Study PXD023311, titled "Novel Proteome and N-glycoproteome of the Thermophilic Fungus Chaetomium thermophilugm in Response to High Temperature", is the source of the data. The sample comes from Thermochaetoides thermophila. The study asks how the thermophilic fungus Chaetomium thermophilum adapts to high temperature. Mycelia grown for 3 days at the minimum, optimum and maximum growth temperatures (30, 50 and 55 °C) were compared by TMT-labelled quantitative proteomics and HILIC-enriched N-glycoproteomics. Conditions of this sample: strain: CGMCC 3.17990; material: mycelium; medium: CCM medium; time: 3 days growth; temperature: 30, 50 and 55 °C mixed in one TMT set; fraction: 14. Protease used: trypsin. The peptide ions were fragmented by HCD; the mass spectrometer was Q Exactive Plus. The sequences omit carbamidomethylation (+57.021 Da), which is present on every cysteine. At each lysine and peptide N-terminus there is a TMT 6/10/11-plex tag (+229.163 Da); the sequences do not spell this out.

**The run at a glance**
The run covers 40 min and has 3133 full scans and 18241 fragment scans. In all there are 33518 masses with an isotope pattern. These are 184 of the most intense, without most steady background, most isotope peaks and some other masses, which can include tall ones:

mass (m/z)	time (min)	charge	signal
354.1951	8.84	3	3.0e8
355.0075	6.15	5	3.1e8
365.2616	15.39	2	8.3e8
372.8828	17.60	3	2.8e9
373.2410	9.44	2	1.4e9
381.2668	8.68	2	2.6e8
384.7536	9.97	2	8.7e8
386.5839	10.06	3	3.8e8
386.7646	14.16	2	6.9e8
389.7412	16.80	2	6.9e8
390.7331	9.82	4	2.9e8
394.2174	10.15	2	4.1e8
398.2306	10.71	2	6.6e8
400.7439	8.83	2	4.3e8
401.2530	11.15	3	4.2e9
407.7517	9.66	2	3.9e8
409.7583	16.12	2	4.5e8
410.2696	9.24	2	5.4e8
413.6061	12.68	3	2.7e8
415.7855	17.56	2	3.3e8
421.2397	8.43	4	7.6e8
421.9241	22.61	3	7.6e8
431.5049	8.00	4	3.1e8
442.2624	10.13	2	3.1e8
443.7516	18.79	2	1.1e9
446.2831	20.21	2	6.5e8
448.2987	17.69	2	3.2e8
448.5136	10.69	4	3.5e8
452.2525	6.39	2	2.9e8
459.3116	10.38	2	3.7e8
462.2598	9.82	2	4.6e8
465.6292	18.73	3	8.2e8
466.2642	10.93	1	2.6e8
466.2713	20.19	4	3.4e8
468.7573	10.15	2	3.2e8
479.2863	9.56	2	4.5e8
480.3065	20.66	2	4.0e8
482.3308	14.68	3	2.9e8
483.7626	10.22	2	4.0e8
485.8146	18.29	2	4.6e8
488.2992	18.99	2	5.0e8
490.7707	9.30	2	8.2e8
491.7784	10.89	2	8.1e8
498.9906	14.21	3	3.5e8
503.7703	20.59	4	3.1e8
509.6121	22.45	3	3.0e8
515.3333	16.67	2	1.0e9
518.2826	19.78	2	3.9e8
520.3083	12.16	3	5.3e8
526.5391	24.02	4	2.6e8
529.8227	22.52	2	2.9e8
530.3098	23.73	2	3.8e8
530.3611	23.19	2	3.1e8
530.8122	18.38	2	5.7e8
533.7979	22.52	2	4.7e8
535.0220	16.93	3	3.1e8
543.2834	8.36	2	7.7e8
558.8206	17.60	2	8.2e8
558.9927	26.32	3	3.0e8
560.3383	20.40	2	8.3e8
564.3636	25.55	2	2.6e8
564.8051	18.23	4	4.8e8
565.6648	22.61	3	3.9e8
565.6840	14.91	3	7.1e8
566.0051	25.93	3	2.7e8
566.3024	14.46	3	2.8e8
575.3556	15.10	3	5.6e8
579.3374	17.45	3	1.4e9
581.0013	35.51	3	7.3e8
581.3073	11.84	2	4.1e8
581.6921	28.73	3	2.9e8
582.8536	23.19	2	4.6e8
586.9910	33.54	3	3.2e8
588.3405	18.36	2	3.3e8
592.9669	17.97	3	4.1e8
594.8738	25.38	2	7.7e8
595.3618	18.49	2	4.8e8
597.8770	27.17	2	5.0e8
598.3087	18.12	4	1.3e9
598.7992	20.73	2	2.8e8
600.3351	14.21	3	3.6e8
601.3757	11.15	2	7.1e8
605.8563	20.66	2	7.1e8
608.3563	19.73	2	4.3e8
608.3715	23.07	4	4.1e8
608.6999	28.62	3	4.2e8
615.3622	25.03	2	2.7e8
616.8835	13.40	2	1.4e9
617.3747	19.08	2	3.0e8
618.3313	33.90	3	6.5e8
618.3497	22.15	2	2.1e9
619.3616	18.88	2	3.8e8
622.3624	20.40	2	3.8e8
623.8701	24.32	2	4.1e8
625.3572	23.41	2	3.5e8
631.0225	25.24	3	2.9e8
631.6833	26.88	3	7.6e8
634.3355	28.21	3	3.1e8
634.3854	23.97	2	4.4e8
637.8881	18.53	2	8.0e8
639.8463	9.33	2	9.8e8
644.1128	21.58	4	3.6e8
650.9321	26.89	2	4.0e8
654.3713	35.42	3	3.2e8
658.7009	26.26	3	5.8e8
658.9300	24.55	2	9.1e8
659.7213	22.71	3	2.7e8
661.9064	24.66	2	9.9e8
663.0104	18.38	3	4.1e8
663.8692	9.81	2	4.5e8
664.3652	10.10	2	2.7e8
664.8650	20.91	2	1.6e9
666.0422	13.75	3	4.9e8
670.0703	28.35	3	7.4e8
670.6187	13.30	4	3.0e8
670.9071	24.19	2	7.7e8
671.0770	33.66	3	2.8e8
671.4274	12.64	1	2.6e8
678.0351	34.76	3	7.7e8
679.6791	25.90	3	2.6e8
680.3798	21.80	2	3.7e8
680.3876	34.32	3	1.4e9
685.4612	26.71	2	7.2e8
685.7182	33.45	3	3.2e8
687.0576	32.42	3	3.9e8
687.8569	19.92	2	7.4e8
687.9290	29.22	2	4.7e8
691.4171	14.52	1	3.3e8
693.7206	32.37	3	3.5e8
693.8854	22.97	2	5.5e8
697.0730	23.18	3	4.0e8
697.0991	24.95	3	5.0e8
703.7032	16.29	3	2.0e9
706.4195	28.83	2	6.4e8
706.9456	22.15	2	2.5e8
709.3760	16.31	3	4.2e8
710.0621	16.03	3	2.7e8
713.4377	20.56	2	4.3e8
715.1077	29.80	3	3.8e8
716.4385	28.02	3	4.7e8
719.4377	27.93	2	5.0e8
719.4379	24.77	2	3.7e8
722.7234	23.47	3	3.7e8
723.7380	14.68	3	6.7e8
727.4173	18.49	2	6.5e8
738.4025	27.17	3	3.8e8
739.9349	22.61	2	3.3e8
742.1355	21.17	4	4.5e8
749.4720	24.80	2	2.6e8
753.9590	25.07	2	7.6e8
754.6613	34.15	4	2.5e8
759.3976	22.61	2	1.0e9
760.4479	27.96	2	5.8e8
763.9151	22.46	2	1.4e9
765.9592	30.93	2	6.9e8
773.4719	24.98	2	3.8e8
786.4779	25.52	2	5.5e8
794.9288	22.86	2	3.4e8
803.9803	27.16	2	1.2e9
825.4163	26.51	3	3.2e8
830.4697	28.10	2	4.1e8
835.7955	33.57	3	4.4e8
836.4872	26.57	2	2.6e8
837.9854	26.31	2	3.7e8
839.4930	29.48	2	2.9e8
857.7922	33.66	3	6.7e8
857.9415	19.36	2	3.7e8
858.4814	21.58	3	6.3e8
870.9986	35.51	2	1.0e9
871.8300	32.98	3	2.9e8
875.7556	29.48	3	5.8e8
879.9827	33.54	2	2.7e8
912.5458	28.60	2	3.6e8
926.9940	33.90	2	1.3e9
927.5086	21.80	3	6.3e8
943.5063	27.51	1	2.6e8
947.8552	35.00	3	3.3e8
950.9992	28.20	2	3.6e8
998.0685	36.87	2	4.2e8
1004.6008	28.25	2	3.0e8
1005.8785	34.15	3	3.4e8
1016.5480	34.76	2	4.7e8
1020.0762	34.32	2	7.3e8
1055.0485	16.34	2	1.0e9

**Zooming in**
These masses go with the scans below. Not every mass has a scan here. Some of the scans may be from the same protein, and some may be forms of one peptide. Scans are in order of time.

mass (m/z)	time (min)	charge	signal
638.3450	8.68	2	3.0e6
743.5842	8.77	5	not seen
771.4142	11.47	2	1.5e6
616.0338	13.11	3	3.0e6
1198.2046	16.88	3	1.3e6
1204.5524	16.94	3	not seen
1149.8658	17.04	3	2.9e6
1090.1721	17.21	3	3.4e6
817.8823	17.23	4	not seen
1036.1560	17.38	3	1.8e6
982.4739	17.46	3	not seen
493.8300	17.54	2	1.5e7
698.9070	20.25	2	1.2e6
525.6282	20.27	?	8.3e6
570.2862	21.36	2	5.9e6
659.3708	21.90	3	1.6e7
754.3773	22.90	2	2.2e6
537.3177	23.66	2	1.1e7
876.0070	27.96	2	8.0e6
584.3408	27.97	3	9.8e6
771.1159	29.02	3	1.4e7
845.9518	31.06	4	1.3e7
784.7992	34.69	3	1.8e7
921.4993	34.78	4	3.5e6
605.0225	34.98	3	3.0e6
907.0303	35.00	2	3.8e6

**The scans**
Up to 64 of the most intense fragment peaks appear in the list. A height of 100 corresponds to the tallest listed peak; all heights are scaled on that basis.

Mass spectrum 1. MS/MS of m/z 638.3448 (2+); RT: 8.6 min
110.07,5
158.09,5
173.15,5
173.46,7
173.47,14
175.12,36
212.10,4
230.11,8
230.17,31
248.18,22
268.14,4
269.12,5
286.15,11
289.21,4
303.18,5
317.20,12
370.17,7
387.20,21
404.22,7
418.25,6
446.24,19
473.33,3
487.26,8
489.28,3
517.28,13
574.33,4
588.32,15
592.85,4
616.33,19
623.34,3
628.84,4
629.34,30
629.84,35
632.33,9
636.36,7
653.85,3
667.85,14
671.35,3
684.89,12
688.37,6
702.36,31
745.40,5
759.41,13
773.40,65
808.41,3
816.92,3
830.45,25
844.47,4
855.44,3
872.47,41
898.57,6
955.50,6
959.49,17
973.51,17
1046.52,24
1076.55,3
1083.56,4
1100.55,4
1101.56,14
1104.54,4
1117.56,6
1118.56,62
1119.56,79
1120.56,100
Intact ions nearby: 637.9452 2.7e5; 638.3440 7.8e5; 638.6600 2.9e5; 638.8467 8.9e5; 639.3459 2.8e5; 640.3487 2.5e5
Interpretation: SEAANAVTQR [very high, 99%]
From: Putative transcription factor (CTHT_0040440, G0S9Z5, Chaetomium thermophilum)
Assigned peaks:
773.40  b6
872.47  b7
175.12  y1
629.84  precursor-NH3^2
702.36  b5
230.17  whole tag
629.34  precursor-H2O^2
830.45  y8
387.20  y3-NH3
446.24  b2
959.49  y9
973.51  b8
588.32  b4
517.28  b3
759.41  y7
317.20  b1
286.15  y2-NH3
230.11  internal TQ
404.22  y3
955.50  b8-H2O
688.37  y6
418.25  a2
745.40  a6
303.18  y2
158.09  y1-NH3
289.21  a1
574.33  y5
844.47  a7
1083.56  b9-H2O
212.10  internal TQ-H2O
671.35  y6-NH3
489.28  a3
855.44  b7-NH3

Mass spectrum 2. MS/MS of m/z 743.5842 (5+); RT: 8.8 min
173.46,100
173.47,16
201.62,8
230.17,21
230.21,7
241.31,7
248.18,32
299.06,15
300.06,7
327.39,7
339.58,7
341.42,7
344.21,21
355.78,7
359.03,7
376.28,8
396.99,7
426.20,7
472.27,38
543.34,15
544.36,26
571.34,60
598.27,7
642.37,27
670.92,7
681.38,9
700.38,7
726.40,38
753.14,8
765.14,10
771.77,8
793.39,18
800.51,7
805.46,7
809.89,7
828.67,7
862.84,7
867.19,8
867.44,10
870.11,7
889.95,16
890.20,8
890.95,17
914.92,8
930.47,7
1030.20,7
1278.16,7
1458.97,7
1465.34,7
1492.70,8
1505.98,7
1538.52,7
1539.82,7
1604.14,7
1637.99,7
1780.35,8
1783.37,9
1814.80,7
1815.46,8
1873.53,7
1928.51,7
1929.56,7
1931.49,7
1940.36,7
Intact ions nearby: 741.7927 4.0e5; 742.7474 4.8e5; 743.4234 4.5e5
Interpretation: no peptide assigned

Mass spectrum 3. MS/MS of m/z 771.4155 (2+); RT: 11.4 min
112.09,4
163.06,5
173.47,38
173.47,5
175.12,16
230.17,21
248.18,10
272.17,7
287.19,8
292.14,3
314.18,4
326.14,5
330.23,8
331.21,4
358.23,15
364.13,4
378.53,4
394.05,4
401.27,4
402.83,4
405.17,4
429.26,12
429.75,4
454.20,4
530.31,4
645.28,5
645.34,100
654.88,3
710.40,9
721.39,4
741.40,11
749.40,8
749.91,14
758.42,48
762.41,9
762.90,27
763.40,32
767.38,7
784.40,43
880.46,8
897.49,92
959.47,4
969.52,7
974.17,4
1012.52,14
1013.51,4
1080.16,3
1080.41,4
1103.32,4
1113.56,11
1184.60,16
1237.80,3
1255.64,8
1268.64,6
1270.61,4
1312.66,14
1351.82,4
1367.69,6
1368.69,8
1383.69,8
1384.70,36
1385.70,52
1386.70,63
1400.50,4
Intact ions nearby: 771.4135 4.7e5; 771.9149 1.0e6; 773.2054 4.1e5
Interpretation: GAATDIPNNQGVR [very high, 99%]
From: Putative transcription factor (CTHT_0040440, G0S9Z5, Chaetomium thermophilum)
Assigned peaks:
645.34  b5
897.49  y8
758.42  b6
784.40  y7
763.40  precursor-NH3^2 iso1
762.90  precursor-NH3^2
230.17  whole tag
175.12  y1
1184.60  y11
358.23  b2
1012.52  y9
429.26  b3
1113.56  y10
762.41  precursor-H2O^2
1255.64  y12
330.23  a2
287.19  b1
880.46  y8-NH3
969.52  b8
767.38  y7-NH3
1268.64  b11
326.14  internal PNN
314.18  y3-NH3
331.21  y3
401.27  a3
530.31  b4
454.20  internal PNNQ
112.09  imm R-NH3

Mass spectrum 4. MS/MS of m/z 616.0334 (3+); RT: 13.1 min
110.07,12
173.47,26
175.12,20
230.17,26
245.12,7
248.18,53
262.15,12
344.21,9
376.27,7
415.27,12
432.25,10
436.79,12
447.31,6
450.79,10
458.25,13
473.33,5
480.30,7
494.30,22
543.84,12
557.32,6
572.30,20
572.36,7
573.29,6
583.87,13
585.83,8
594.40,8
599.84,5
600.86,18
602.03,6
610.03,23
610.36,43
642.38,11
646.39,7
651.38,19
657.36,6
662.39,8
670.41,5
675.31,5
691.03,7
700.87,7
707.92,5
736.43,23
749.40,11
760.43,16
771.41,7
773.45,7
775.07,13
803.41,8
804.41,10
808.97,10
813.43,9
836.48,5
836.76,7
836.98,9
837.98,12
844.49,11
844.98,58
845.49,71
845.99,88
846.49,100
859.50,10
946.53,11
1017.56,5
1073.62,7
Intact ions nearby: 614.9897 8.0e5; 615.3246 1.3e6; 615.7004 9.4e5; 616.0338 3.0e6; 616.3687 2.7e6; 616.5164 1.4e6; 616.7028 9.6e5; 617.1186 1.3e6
Interpretation: AKGNASVNTIGISR [very high, 99%]
From: Nucleoporin NUP170 (NUP170, G0S7B6, Chaetomium thermophilum)
Assigned peaks:
610.36  precursor-NH3^3
230.17  whole tag
736.43  b11^2
610.03  precursor-H2O^3
494.30  b6^2
175.12  y1
651.38  b9^2
600.86  b8^2
760.43  y7
262.15  y2
415.27  b4^2
543.84  b7^2
642.38  b9-H2O^2
946.53  y9
432.25  y4
859.50  y8
450.79  b5^2
773.45  y13^2
245.12  y2-NH3
646.39  y6
1017.56  y10
707.92  b10^2

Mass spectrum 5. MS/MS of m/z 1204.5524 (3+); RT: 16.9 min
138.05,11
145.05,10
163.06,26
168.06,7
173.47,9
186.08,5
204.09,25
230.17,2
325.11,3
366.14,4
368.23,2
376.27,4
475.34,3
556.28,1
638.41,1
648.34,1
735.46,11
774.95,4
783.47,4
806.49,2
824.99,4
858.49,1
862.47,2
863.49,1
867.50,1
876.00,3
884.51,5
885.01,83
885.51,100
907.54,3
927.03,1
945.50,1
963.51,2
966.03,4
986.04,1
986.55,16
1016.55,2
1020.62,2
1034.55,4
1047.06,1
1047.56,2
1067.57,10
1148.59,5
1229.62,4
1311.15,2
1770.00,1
Interpretation: NTTLTAPYVK carrying about 2044 Da of N-glycan of unsettled composition, taking the precursor as the M+2 isotope peak [high, 90%]
From: 1,3-beta-glucanosyltransferase (CTHT_0035460, G0S6S8, Chaetomium thermophilum)
Assigned peaks:
885.51  Y1^2 iso1
885.01  Y1^2
204.09  ox HexNAc
986.55  Y2^2
735.46  y4
138.05  ox HexNAc fragment
1067.57  Y3^2
168.06  ox HexNAc-2H2O
1148.59  Y4^2
186.08  ox HexNAc-H2O
366.14  ox HexHexNAc
376.27  y1
1229.62  Y5^2
783.47  Y0^2
475.34  y2
907.54  y6
806.49  y5
368.23  y4^2
230.17  whole tag
1020.62  y7
638.41  y3

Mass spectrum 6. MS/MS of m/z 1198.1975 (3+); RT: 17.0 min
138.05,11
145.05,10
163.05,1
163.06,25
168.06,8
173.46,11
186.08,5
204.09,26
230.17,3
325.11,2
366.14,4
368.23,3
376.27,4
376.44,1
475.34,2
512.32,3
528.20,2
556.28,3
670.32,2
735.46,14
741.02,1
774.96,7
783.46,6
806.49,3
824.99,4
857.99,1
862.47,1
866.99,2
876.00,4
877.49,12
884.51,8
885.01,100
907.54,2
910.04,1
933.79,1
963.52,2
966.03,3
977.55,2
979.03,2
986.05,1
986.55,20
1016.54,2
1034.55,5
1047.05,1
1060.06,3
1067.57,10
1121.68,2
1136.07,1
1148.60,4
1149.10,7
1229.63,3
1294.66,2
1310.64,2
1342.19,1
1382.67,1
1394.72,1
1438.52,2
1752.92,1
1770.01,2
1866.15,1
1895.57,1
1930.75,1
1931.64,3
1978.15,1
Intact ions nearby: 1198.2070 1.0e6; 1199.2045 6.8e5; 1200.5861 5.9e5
Interpretation: NTTLTAPYVK with an N-glycan of about 2027 Da, composition not settled [high, 90%]
From: 1,3-beta-glucanosyltransferase (CTHT_0035460, G0S6S8, Chaetomium thermophilum)
Assigned peaks:
885.01  Y1^2
204.09  ox HexNAc
986.55  Y2^2
735.46  y4
138.05  ox HexNAc fragment
1067.57  Y3^2
168.06  ox HexNAc-2H2O
1149.10  Y4^2 iso1
783.46  Y0^2
186.08  ox HexNAc-H2O
366.14  ox HexHexNAc
376.27  y1
1148.60  Y4^2
230.17  whole tag
1229.63  Y5^2
368.23  y4^2
806.49  y5
907.54  y6
475.34  y2
528.20  ox Hex2HexNAc
1121.68  y8

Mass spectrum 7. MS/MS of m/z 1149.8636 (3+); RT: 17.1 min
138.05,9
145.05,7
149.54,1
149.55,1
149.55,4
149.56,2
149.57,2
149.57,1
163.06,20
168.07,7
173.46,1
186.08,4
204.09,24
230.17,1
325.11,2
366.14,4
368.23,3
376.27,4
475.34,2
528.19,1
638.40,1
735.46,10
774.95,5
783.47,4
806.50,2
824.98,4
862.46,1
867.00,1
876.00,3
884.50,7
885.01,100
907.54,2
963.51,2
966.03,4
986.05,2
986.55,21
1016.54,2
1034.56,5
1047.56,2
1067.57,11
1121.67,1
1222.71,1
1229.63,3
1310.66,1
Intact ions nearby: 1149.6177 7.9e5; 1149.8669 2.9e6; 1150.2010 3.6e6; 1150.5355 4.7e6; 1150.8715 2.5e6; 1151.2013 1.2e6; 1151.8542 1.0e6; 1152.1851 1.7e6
Interpretation: NTTLTAPYVK plus an N-glycan near 1882 Da; its composition is open [high, 90%]
From: 1,3-beta-glucanosyltransferase (CTHT_0035460, G0S6S8, Chaetomium thermophilum)
Assigned peaks:
885.01  Y1^2
204.09  ox HexNAc
986.55  Y2^2
1067.57  Y3^2
735.46  y4
138.05  ox HexNAc fragment
168.07  ox HexNAc-2H2O
186.08  ox HexNAc-H2O
366.14  ox HexHexNAc
783.47  Y0^2
376.27  y1
368.23  y4^2
1229.63  Y5^2
475.34  y2
806.50  y5
907.54  y6
638.40  y3
230.17  whole tag
1121.67  y8
528.19  ox Hex2HexNAc
1222.71  y9

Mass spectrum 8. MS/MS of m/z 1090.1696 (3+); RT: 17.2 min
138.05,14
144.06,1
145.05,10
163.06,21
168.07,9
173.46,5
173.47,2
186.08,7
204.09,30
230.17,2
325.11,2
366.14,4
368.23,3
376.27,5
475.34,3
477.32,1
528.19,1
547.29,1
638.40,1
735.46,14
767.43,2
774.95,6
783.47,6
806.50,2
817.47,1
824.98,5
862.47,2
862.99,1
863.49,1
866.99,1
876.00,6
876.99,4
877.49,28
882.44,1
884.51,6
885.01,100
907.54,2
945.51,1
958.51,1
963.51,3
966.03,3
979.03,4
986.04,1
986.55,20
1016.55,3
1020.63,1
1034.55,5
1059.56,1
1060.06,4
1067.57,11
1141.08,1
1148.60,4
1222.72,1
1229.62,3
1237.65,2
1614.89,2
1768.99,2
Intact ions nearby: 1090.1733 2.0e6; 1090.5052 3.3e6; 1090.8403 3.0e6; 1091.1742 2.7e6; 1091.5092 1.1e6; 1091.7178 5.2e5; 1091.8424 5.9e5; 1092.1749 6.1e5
Interpretation: N(+1702.58)TTLTAPYVK [high, 90%]
From: 1,3-beta-glucanosyltransferase (CTHT_0035460, G0S6S8, Chaetomium thermophilum)
Assigned peaks:
885.01  Y1^2
204.09  ox HexNAc
986.55  Y2^2
735.46  y4
138.05  ox HexNAc fragment
1067.57  Y3^2
168.07  ox HexNAc-2H2O
186.08  ox HexNAc-H2O
783.47  Y0^2
376.27  y1
1148.60  Y4^2
366.14  ox HexHexNAc
368.23  y4^2
1229.62  Y5^2
475.34  y2
907.54  y6
230.17  whole tag
806.50  y5
638.40  y3
528.19  ox Hex2HexNAc
144.06  ox HexNAc fragment
1020.63  y7
1222.72  y9

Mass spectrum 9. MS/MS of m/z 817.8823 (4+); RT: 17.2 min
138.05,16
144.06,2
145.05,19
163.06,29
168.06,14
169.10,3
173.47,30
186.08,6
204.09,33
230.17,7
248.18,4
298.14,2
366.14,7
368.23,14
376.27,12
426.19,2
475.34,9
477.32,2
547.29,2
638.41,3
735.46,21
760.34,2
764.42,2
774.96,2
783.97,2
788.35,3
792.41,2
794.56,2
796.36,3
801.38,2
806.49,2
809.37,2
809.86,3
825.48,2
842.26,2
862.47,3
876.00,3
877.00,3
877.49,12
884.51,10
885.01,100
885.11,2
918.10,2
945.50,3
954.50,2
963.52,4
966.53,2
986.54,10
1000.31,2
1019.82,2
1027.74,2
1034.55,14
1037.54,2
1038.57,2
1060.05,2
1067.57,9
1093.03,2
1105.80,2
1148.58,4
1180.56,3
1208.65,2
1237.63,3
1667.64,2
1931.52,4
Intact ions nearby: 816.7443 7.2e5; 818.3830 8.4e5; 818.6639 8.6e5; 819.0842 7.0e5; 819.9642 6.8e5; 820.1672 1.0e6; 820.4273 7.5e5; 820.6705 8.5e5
Interpretation: N(+1702.58)TTLTAPYVK [high, 90%]
From: 1,3-beta-glucanosyltransferase (CTHT_0035460, G0S6S8, Chaetomium thermophilum)
Assigned peaks:
885.01  Y1^2
204.09  ox HexNAc
735.46  y4
138.05  ox HexNAc fragment
368.23  y4^2
168.06  ox HexNAc-2H2O
376.27  y1
986.54  Y2^2
1067.57  Y3^2
475.34  y2
230.17  whole tag
366.14  ox HexHexNAc
186.08  ox HexNAc-H2O
638.41  y3
169.10  internal AP
806.49  y5
144.06  ox HexNAc fragment

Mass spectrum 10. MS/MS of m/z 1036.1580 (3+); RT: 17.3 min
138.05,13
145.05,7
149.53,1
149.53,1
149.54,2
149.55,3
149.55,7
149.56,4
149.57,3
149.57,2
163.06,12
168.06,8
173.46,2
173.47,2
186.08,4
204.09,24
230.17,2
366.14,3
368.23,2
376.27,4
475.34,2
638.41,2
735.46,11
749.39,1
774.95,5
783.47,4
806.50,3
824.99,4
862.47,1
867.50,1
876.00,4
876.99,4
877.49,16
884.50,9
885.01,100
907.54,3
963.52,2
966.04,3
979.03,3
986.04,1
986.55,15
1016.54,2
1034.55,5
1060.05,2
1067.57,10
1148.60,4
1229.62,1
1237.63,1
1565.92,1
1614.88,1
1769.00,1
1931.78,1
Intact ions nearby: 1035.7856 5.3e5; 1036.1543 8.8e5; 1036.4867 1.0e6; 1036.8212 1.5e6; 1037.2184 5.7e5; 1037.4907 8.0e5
Interpretation: N(+1540.53)TTLTAPYVK [high, 90%]
From: 1,3-beta-glucanosyltransferase (CTHT_0035460, G0S6S8, Chaetomium thermophilum)
Assigned peaks:
885.01  Y1^2
204.09  ox HexNAc
986.55  Y2^2
138.05  ox HexNAc fragment
735.46  y4
1067.57  Y3^2
168.06  ox HexNAc-2H2O
376.27  y1
783.47  Y0^2
186.08  ox HexNAc-H2O
1148.60  Y4^2
366.14  ox HexHexNAc
907.54  y6
806.50  y5
368.23  y4^2
230.17  whole tag
475.34  y2
638.41  y3
1229.62  Y5^2
1769.00  Y1
1565.92  Y0

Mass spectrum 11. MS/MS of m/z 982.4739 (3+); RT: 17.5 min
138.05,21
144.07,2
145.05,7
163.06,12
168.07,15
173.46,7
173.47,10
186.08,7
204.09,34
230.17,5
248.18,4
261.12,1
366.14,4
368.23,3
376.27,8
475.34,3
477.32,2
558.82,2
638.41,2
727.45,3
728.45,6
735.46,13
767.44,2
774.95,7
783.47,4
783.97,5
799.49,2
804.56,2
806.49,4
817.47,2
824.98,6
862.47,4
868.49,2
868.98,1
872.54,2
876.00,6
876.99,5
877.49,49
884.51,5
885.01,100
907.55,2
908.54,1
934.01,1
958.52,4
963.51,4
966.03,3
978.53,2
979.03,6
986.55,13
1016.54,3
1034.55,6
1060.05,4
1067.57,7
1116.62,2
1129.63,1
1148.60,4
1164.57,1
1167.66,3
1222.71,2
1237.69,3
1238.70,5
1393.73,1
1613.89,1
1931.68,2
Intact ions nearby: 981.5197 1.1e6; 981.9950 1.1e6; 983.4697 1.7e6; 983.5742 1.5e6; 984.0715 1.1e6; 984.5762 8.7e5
Interpretation: N(+1378.48)TTLTAPYVK selected as M+1 [high, 90%]
From: 1,3-beta-glucanosyltransferase (CTHT_0035460, G0S6S8, Chaetomium thermophilum)
Assigned peaks:
885.01  Y1^2
204.09  ox HexNAc
138.05  ox HexNAc fragment
168.07  ox HexNAc-2H2O
986.55  Y2^2
735.46  y4
376.27  y1
186.08  ox HexNAc-H2O
1067.57  Y3^2
783.97  Y0^2 iso1
230.17  whole tag
783.47  Y0^2
366.14  ox HexHexNAc
806.49  y5
1148.60  Y4^2
475.34  y2
368.23  y4^2
907.55  y6
1222.71  y9
638.41  y3
144.07  ox HexNAc fragment
261.12  internal PY

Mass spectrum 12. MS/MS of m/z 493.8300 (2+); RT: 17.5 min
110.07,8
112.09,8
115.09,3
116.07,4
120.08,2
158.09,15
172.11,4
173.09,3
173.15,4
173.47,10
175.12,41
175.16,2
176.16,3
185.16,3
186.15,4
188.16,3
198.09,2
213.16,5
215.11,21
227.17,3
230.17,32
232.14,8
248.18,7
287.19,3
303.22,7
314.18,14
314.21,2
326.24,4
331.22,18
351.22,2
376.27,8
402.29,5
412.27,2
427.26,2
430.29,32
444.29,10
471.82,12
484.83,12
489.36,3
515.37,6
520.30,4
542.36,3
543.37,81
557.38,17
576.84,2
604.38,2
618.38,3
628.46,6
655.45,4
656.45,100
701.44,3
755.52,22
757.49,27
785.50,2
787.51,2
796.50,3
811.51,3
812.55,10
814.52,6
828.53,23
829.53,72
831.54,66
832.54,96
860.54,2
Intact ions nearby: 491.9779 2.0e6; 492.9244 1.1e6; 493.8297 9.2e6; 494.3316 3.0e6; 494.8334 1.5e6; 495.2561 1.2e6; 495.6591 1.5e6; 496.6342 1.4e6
Interpretation: TVIIVGR [very high, 99%]
From: Ribosomal RNA-processing protein 40 (CTHT_0008000, G0RZX8, Chaetomium thermophilum)
Assigned peaks:
656.45  b4
543.37  b3
175.12  y1
430.29  b2
230.17  whole tag
755.52  b5
215.11  y2-NH3
331.22  b1
557.38  y5
158.09  y1-NH3
314.18  y3-NH3
484.83  precursor-H2O^2
812.55  b6
444.29  y4
232.14  y2
112.09  imm R-NH3
303.22  a1
628.46  a4
515.37  a3
402.29  a2
213.16  internal VI
326.24  internal VII
185.16  internal VI-CO
227.17  internal II
412.27  b2-H2O
427.26  y4-NH3

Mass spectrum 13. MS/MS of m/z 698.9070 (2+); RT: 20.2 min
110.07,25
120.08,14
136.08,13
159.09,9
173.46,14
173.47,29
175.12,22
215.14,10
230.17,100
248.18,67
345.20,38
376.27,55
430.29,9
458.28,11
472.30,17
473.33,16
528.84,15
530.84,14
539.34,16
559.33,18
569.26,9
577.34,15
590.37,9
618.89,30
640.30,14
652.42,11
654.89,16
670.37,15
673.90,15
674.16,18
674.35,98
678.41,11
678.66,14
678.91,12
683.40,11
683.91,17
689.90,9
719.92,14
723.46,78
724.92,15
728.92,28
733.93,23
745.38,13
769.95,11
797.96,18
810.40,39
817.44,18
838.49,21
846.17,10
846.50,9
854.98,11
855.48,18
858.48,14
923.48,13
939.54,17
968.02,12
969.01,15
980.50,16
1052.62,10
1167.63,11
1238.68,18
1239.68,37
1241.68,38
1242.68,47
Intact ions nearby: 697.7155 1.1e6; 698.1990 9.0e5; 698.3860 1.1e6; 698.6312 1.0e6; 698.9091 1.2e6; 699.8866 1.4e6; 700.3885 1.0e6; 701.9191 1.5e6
Interpretation: DITN(+0.98)ALYK [very high, 99%]
From: Superoxide dismutase 1 copper chaperone (CTHT_0071390, G0SFM6, Chaetomium thermophilum)
Assigned peaks:
230.17  whole tag
674.35  b4
723.46  y4
376.27  y1
345.20  b1
838.49  y5
559.33  b3
939.54  y6
539.34  y2
858.48  b6
136.08  imm Y
745.38  b5
652.42  y3
458.28  b2
1052.62  y7
430.29  a2
689.90  precursor-H2O^2

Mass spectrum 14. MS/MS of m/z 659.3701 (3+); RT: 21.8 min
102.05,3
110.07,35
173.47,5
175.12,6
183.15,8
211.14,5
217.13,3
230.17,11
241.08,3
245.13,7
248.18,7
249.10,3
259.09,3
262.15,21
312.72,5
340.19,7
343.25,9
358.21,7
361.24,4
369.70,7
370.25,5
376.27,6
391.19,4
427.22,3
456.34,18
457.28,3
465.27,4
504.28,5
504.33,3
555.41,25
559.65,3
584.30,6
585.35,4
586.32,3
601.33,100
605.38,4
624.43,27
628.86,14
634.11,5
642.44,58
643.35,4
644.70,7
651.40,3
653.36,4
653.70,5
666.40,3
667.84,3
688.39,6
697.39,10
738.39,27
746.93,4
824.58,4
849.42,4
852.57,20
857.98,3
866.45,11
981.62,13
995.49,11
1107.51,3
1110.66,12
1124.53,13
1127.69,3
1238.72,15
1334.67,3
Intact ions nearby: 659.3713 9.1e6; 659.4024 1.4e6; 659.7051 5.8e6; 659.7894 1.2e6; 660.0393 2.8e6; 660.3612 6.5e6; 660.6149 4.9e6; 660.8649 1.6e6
Interpretation: LIVSPIEEQHPLESR [very high, 99%]
From: Putative oxysterol binding protein (CTHT_0010330, G0S0K4, Chaetomium thermophilum)
Assigned peaks:
601.33  y5
642.44  b4
110.07  imm H
738.39  y6
624.43  b4-H2O
555.41  b3
262.15  y2
852.57  b6
456.34  b2
1238.72  b9
981.62  b7
1124.53  y9
1110.66  b8
230.17  whole tag
995.49  y8
866.45  y7
343.25  b1
183.15  internal PI-CO
369.70  y6^2
340.19  internal PIE
175.12  y1
688.39  b10^2
584.30  y5-NH3
653.70  precursor-NH3^3
211.14  internal PI
504.28  y4
849.42  y7-NH3
391.19  y3
824.58  a6
653.36  precursor-H2O^3
667.84  y11^2
102.05  imm E
857.98  b13^2
1107.51  y9-NH3
1334.67  y11
259.09  internal EE
427.22  internal SPIE
241.08  internal EE-H2O

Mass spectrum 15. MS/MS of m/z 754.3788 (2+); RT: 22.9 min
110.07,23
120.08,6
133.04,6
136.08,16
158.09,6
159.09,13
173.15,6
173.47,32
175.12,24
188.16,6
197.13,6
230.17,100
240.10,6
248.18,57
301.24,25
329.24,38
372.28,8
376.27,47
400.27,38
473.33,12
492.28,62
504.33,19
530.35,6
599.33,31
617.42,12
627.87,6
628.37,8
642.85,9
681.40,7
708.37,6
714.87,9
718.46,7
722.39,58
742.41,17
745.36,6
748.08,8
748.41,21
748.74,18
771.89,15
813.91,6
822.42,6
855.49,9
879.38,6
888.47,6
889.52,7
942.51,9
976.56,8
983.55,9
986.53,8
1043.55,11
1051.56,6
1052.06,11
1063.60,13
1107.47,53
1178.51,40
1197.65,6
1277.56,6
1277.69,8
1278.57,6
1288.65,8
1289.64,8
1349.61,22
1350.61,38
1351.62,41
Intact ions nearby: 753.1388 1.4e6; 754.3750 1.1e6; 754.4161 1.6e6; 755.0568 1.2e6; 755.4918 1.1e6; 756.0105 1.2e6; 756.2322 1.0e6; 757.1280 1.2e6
Interpretation: VAPMNLMGCER selected as M+1 [very high, 99%]
From: Exocyst complex component Sec8 (CTHT_0061930, G0SE01, Chaetomium thermophilum)
Assigned peaks:
230.17  whole tag
1107.47  y9
1178.51  y10
400.27  b2
329.24  b1
301.24  a1
175.12  y1
742.41  b5
1043.55  b8
855.49  b6
628.37  b4
986.53  b7
372.28  a2
745.36  precursor-NH3^2
133.04  imm C(cam)
879.38  y7
158.09  y1-NH3

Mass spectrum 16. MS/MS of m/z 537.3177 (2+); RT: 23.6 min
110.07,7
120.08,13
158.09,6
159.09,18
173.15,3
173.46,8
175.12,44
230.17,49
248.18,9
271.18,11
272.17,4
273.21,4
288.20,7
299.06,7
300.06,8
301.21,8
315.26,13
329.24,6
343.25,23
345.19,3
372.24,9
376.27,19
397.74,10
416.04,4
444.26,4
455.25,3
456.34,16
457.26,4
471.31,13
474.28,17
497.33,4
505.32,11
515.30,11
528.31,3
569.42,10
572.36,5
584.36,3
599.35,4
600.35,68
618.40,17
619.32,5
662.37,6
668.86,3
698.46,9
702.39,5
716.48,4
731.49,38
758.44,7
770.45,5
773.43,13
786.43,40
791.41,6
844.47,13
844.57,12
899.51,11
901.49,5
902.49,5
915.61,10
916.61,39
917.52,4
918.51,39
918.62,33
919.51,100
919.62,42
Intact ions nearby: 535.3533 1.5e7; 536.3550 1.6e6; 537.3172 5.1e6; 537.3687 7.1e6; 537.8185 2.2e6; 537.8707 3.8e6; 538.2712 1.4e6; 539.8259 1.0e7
Interpretation: AAVEWLR [very high, 99%]
From: Carboxylic ester hydrolase (CTHT_0021930, G0S3Z0, Chaetomium thermophilum)
Assigned peaks:
600.35  b4
230.17  whole tag
175.12  y1
786.43  b5
159.09  imm W
474.28  y3
471.31  b3
773.43  y6
899.51  b6
271.18  y2-NH3
372.24  b2
301.21  b1
758.44  a5
288.20  y2
158.09  y1-NH3
702.39  y5
572.36  a4
273.21  a1
457.26  y3-NH3
528.31  precursor-H2O^2

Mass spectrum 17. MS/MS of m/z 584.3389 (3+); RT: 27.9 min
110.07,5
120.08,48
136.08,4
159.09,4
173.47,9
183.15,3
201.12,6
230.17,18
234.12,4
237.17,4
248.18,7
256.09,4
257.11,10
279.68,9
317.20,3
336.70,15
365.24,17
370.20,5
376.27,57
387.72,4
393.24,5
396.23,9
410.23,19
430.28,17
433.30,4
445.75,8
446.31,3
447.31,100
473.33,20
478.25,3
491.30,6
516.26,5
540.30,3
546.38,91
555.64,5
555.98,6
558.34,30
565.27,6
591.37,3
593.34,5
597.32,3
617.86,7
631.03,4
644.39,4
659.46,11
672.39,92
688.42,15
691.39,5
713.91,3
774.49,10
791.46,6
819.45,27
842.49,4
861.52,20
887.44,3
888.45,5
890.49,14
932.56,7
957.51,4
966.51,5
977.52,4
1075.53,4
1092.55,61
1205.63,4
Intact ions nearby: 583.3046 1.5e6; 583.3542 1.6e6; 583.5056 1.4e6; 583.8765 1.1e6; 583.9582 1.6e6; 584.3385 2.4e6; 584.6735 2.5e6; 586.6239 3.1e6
Interpretation: SIQNFASDIVAK [very high, 99%]
From: cystathionine gamma-synthase (CTHT_0048260, G0SAY7, Chaetomium thermophilum)
Assigned peaks:
447.31  y2
672.39  b4
546.38  y3
1092.55  b8
376.27  y1
120.08  imm F
558.34  b3
819.45  b5
861.52  y6
230.17  whole tag
430.28  b2
890.49  b6
659.46  y4
774.49  y5
932.56  y7
791.46  a5
977.52  b7
1205.63  b9
1075.53  b8-NH3
644.39  a4
317.20  b1

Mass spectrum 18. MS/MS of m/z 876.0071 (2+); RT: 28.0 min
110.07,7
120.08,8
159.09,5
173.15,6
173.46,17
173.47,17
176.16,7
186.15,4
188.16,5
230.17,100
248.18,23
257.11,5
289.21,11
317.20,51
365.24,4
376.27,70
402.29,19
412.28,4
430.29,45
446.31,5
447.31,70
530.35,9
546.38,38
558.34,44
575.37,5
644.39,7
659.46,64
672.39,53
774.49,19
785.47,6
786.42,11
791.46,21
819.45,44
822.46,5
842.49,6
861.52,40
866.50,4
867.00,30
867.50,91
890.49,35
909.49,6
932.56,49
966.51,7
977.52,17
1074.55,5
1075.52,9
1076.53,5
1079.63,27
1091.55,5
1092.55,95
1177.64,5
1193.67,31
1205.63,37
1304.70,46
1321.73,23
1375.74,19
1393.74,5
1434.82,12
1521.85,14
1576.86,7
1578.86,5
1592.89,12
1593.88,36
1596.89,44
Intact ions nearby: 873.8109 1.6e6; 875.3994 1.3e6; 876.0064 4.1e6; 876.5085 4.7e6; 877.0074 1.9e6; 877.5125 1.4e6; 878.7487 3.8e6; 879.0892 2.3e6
Same neutral mass as scan 17, in a different charge state and at about the same time. The peaks in common include that scan's b9, y1, y2, y3, y4, y5, y6 and y7.
Interpretation: SIQNFASDIVAK [very high, 99%]
From: cystathionine gamma-synthase (CTHT_0048260, G0SAY7, Chaetomium thermophilum)
Assigned peaks:
230.17  whole tag
1092.55  b8
867.50  precursor-NH3^2
447.31  y2
376.27  y1
659.46  y4
672.39  b4
317.20  b1
932.56  y7
1304.70  b10
430.29  b2
819.45  b5
558.34  b3
861.52  y6
546.38  y3
1205.63  b9
890.49  b6
1193.67  y9
867.00  precursor-H2O^2
1079.63  y8
1321.73  y10
791.46  a5
774.49  y5
402.29  a2
1375.74  b11
977.52  b7
1434.82  y11
289.21  a1
1075.52  b8-NH3
530.35  a3
120.08  imm F
644.39  a4
1177.64  a9
1074.55  b8-H2O
412.28  b2-H2O

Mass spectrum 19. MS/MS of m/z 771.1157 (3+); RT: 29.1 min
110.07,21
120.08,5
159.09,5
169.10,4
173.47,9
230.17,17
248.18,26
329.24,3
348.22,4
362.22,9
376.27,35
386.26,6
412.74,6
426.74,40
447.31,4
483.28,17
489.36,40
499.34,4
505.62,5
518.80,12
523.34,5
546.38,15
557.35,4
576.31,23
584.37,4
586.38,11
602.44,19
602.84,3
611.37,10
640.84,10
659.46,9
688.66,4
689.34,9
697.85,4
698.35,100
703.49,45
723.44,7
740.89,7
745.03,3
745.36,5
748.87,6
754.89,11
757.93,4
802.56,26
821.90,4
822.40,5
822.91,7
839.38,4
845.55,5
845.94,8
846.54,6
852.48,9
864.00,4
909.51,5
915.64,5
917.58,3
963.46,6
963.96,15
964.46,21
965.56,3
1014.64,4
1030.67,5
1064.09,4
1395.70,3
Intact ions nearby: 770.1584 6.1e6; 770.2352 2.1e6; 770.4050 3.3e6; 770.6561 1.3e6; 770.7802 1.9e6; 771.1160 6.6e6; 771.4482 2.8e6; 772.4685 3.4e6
Interpretation: VGLSHELADEDIVTIIK selected as M+1 [very high, 99%]
From: Putative GTP-binding protein (CTHT_0024120, G0S5A5, Chaetomium thermophilum)
Assigned peaks:
698.35  b11^2
703.49  y4
489.36  y2
426.74  b6^2
376.27  y1
802.56  y5
576.31  b9^2
110.07  imm H
602.44  y3
483.28  b7^2
230.17  whole tag
518.80  b8^2
586.38  b4
754.89  b12^2
640.84  b10^2
852.48  b6
689.34  b11-H2O^2
362.22  b5^2
845.94  b14-H2O^2
723.44  b5
386.26  b2
915.64  y6
1030.67  y7
499.34  b3
329.24  b1
1395.70  b11
965.56  b7

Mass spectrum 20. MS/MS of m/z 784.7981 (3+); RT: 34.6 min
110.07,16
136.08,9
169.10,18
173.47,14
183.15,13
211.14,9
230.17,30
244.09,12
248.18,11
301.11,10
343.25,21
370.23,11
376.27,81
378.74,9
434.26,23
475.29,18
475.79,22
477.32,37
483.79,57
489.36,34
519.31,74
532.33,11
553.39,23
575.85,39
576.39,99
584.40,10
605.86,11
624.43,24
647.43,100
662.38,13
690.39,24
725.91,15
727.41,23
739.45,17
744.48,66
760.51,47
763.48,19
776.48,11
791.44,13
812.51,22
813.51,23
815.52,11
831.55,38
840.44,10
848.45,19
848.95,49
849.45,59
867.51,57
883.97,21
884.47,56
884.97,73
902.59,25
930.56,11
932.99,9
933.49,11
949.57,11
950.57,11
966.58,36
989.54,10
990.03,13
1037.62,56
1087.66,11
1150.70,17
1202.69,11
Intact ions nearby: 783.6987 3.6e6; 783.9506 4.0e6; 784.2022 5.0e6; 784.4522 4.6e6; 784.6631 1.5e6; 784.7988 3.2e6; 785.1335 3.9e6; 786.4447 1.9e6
Interpretation: IPIADQVAIDGGAAALASLK [very high, 99%]
From: Phosphoribosylaminoimidazole carboxylase (CTHT_0054820, G0SBU5, Chaetomium thermophilum)
Assigned peaks:
647.43  y4
576.39  y3
376.27  y1
867.51  b6
1037.62  b8
760.51  y5
831.55  y6
966.58  b7
489.36  y2
230.17  whole tag
902.59  y7
624.43  b4
553.39  b3
343.25  b1
739.45  b5
1150.70  b9
183.15  internal PI-CO
244.09  internal DQ
1087.66  y10
1202.69  y11
301.11  internal DGGA
211.14  internal PI

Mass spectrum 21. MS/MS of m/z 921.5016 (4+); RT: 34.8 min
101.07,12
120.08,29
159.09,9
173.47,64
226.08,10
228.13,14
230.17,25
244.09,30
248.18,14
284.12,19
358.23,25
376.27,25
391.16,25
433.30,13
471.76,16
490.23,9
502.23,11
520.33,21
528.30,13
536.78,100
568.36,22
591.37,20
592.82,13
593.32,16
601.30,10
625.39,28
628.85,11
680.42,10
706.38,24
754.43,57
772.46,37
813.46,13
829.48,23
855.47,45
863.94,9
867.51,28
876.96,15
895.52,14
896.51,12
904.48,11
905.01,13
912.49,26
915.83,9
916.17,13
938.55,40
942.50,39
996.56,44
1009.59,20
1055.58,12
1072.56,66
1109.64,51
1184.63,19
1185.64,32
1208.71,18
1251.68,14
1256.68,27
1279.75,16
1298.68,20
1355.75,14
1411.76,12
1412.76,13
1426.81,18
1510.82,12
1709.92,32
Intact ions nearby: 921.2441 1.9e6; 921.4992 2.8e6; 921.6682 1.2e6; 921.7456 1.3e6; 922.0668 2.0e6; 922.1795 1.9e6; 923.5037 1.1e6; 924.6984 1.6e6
Interpretation: QPLGFGNELAVQFDQVPGEFAVLTNTGVHIVR selected as M+1 [high, 85%]
From: Nucleoporin NUP170 (NUP170, G0S7B6, Chaetomium thermophilum)
Assigned peaks:
1072.56  b8
1109.64  y10
855.47  y16^2
996.56  y9
772.46  b5
1185.64  b9
1709.92  y16
120.08  imm F
625.39  b4
1256.68  b10
391.16  internal QFD
230.17  whole tag
358.23  b1
829.48  b6
568.36  b3
284.12  internal PGE
1208.71  y11
1426.81  y13
1279.75  y12
1355.75  b11
895.52  y8
905.01  y17^2
101.07  imm Q
502.23  internal PGEFA
601.30  internal PGEFAV
680.42  y6
490.23  internal VQFD

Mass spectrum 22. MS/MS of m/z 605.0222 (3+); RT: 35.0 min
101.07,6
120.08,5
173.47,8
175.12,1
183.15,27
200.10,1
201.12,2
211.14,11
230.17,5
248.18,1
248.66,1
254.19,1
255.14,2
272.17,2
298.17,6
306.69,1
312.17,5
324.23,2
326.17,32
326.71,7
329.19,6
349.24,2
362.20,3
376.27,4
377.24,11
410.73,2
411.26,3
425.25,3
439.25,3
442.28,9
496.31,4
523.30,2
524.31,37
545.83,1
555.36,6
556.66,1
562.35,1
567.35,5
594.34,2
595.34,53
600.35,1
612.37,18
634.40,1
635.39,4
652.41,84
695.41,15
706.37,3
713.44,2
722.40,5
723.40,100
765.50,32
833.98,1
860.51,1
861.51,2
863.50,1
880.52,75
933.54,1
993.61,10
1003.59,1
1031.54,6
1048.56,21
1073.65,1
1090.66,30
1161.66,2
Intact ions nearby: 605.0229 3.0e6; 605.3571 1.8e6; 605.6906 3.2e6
Interpretation: FFAQPIDIPLLGPR [very high, 99%]
From: Heterokaryon incompatibility domain-containing protein (CTHT_0001610, G0RZ40, Chaetomium thermophilum)
Assigned peaks:
723.40  b4
652.41  y6
880.52  y8
595.34  b3
524.31  b2
765.50  y7
326.17  internal PID
1090.66  y10
183.15  internal PI-CO
1048.56  b7
695.41  a4
377.24  b1
211.14  internal PI
993.61  y9
442.28  y4
326.71  y6^2
555.36  y5
329.19  y3
1031.54  b7-NH3
101.07  imm Q
230.17  whole tag
120.08  imm F
312.17  y3-NH3
567.35  a3
635.39  y6-NH3
496.31  a2
439.25  internal PIDI
706.37  b4-NH3
425.25  y4-NH3
324.23  internal IPL
255.14  y2-NH3
1161.66  b8
349.24  a1
272.17  y2
175.12  y1
933.54  b6
863.50  y8-NH3
545.83  y10^2
200.10  internal AQ

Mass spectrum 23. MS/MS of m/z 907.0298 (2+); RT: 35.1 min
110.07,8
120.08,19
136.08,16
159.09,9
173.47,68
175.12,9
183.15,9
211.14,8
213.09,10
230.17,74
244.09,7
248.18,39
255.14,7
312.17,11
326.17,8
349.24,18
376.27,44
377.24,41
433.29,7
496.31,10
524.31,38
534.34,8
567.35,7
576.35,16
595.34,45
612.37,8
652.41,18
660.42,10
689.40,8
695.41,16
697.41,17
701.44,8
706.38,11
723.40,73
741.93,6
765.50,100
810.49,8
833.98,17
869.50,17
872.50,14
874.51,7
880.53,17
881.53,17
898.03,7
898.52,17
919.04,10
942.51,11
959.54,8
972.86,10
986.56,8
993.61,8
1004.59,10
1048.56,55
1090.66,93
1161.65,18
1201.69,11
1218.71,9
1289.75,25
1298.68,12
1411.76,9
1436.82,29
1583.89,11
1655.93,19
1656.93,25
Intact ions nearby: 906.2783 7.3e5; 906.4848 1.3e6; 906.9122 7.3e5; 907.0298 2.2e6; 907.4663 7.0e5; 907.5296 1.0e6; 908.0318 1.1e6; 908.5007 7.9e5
The same neutral mass as scan 22, at another charge and at about the same time. Recurring here: that scan's b7, b8, y1, y6, y7, y8, y9 and y10.
Interpretation: FFAQPIDIPLLGPR [very high, 99%]
From: Heterokaryon incompatibility domain-containing protein (CTHT_0001610, G0RZ40, Chaetomium thermophilum)
Assigned peaks:
765.50  y7
1090.66  y10
230.17  whole tag
723.40  b4
1048.56  b7
595.34  b3
377.24  b1
524.31  b2
1436.82  y13
1289.75  y12
120.08  imm F
349.24  a1
1161.65  b8
652.41  y6
898.52  precursor-NH3^2
881.53  y8 iso1
880.53  y8
695.41  a4
1201.69  y11-NH3
312.17  y3-NH3
496.31  a2
183.15  internal PI-CO
175.12  y1
1218.71  y11
993.61  y9
211.14  internal PI
326.17  internal PID
255.14  y2-NH3
898.03  precursor-H2O^2
567.35  a3

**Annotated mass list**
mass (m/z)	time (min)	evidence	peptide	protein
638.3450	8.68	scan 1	SEAANAVTQR	Putative transcription factor (G0S9Z5)
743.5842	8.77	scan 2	unknown	-
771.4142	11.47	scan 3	GAATDIPNNQGVR	Putative transcription factor (G0S9Z5)
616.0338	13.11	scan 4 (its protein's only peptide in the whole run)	AKGNASVNTIGISR	NUP170 (rests on one peptide)
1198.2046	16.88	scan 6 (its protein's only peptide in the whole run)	NTTLTAPYVK plus an N-glycan near 2027 Da; its composition is open	1,3-beta-glucanosyltransferase (G0S6S8) (rests on one peptide)
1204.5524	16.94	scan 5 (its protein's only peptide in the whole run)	NTTLTAPYVK, glycosylated (about 2044 Da of glycan, composition uncertain), taking the precursor as the M+2 isotope peak	1,3-beta-glucanosyltransferase (G0S6S8) (rests on one peptide)
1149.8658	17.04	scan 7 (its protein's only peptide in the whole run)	NTTLTAPYVK, glycosylated (about 1882 Da of glycan, composition uncertain)	1,3-beta-glucanosyltransferase (G0S6S8) (rests on one peptide)
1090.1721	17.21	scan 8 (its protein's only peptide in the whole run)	N(+1702.58)TTLTAPYVK	1,3-beta-glucanosyltransferase (G0S6S8) (rests on one peptide)
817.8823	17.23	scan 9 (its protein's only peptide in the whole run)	N(+1702.58)TTLTAPYVK	1,3-beta-glucanosyltransferase (G0S6S8) (rests on one peptide)
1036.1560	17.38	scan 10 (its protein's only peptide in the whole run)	N(+1540.53)TTLTAPYVK	1,3-beta-glucanosyltransferase (G0S6S8) (rests on one peptide)
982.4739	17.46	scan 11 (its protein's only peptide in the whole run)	N(+1378.48)TTLTAPYVK selected as M+1	1,3-beta-glucanosyltransferase (G0S6S8) (rests on one peptide)
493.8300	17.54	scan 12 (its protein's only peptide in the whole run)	TVIIVGR	Ribosomal RNA-processing protein 40 (G0RZX8) (rests on one peptide)
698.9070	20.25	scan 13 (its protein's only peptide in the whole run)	DITN(+0.98)ALYK	Superoxide dismutase 1 copper chaperone (G0SFM6) (rests on one peptide)
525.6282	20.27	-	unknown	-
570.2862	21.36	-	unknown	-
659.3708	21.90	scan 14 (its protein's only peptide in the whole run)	LIVSPIEEQHPLESR	Putative oxysterol binding protein (G0S0K4) (rests on one peptide)
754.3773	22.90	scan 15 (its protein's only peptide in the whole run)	VAPMNLMGCER selected as M+1	Exocyst complex component Sec8 (G0SE01) (rests on one peptide)
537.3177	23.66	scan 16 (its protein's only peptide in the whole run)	AAVEWLR	Carboxylic ester hydrolase (G0S3Z0) (rests on one peptide)
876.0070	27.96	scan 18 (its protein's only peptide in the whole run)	SIQNFASDIVAK	cystathionine gamma-synthase (G0SAY7) (rests on one peptide)
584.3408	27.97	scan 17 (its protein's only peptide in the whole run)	SIQNFASDIVAK	cystathionine gamma-synthase (G0SAY7) (rests on one peptide)
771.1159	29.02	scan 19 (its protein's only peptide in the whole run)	VGLSHELADEDIVTIIK selected as M+1	Putative GTP-binding protein (G0S5A5) (rests on one peptide)
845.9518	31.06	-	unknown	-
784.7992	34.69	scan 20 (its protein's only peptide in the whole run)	IPIADQVAIDGGAAALASLK	Phosphoribosylaminoimidazole carboxylase (G0SBU5) (rests on one peptide)
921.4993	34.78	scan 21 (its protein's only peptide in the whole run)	QPLGFGNELAVQFDQVPGEFAVLTNTGVHIVR selected as M+1	NUP170 (rests on one peptide)
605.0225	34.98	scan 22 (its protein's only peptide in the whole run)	FFAQPIDIPLLGPR	Heterokaryon incompatibility domain-containing protein (G0RZ40) (rests on one peptide)
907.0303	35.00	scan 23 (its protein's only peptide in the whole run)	FFAQPIDIPLLGPR	Heterokaryon incompatibility domain-containing protein (G0RZ40) (rests on one peptide)

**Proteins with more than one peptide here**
- Scans 1 and 3: 2 peptides of Putative transcription factor (CTHT_0040440, G0S9Z5, Chaetomium thermophilum). These scans cover residues 403-415 and 472-481 of its 706 residues.
- Scans 4 and 21: 2 peptides of Nucleoporin NUP170 (NUP170, G0S7B6, Chaetomium thermophilum). These scans cover residues 540-571 and 1085-1098 of its 1416 residues.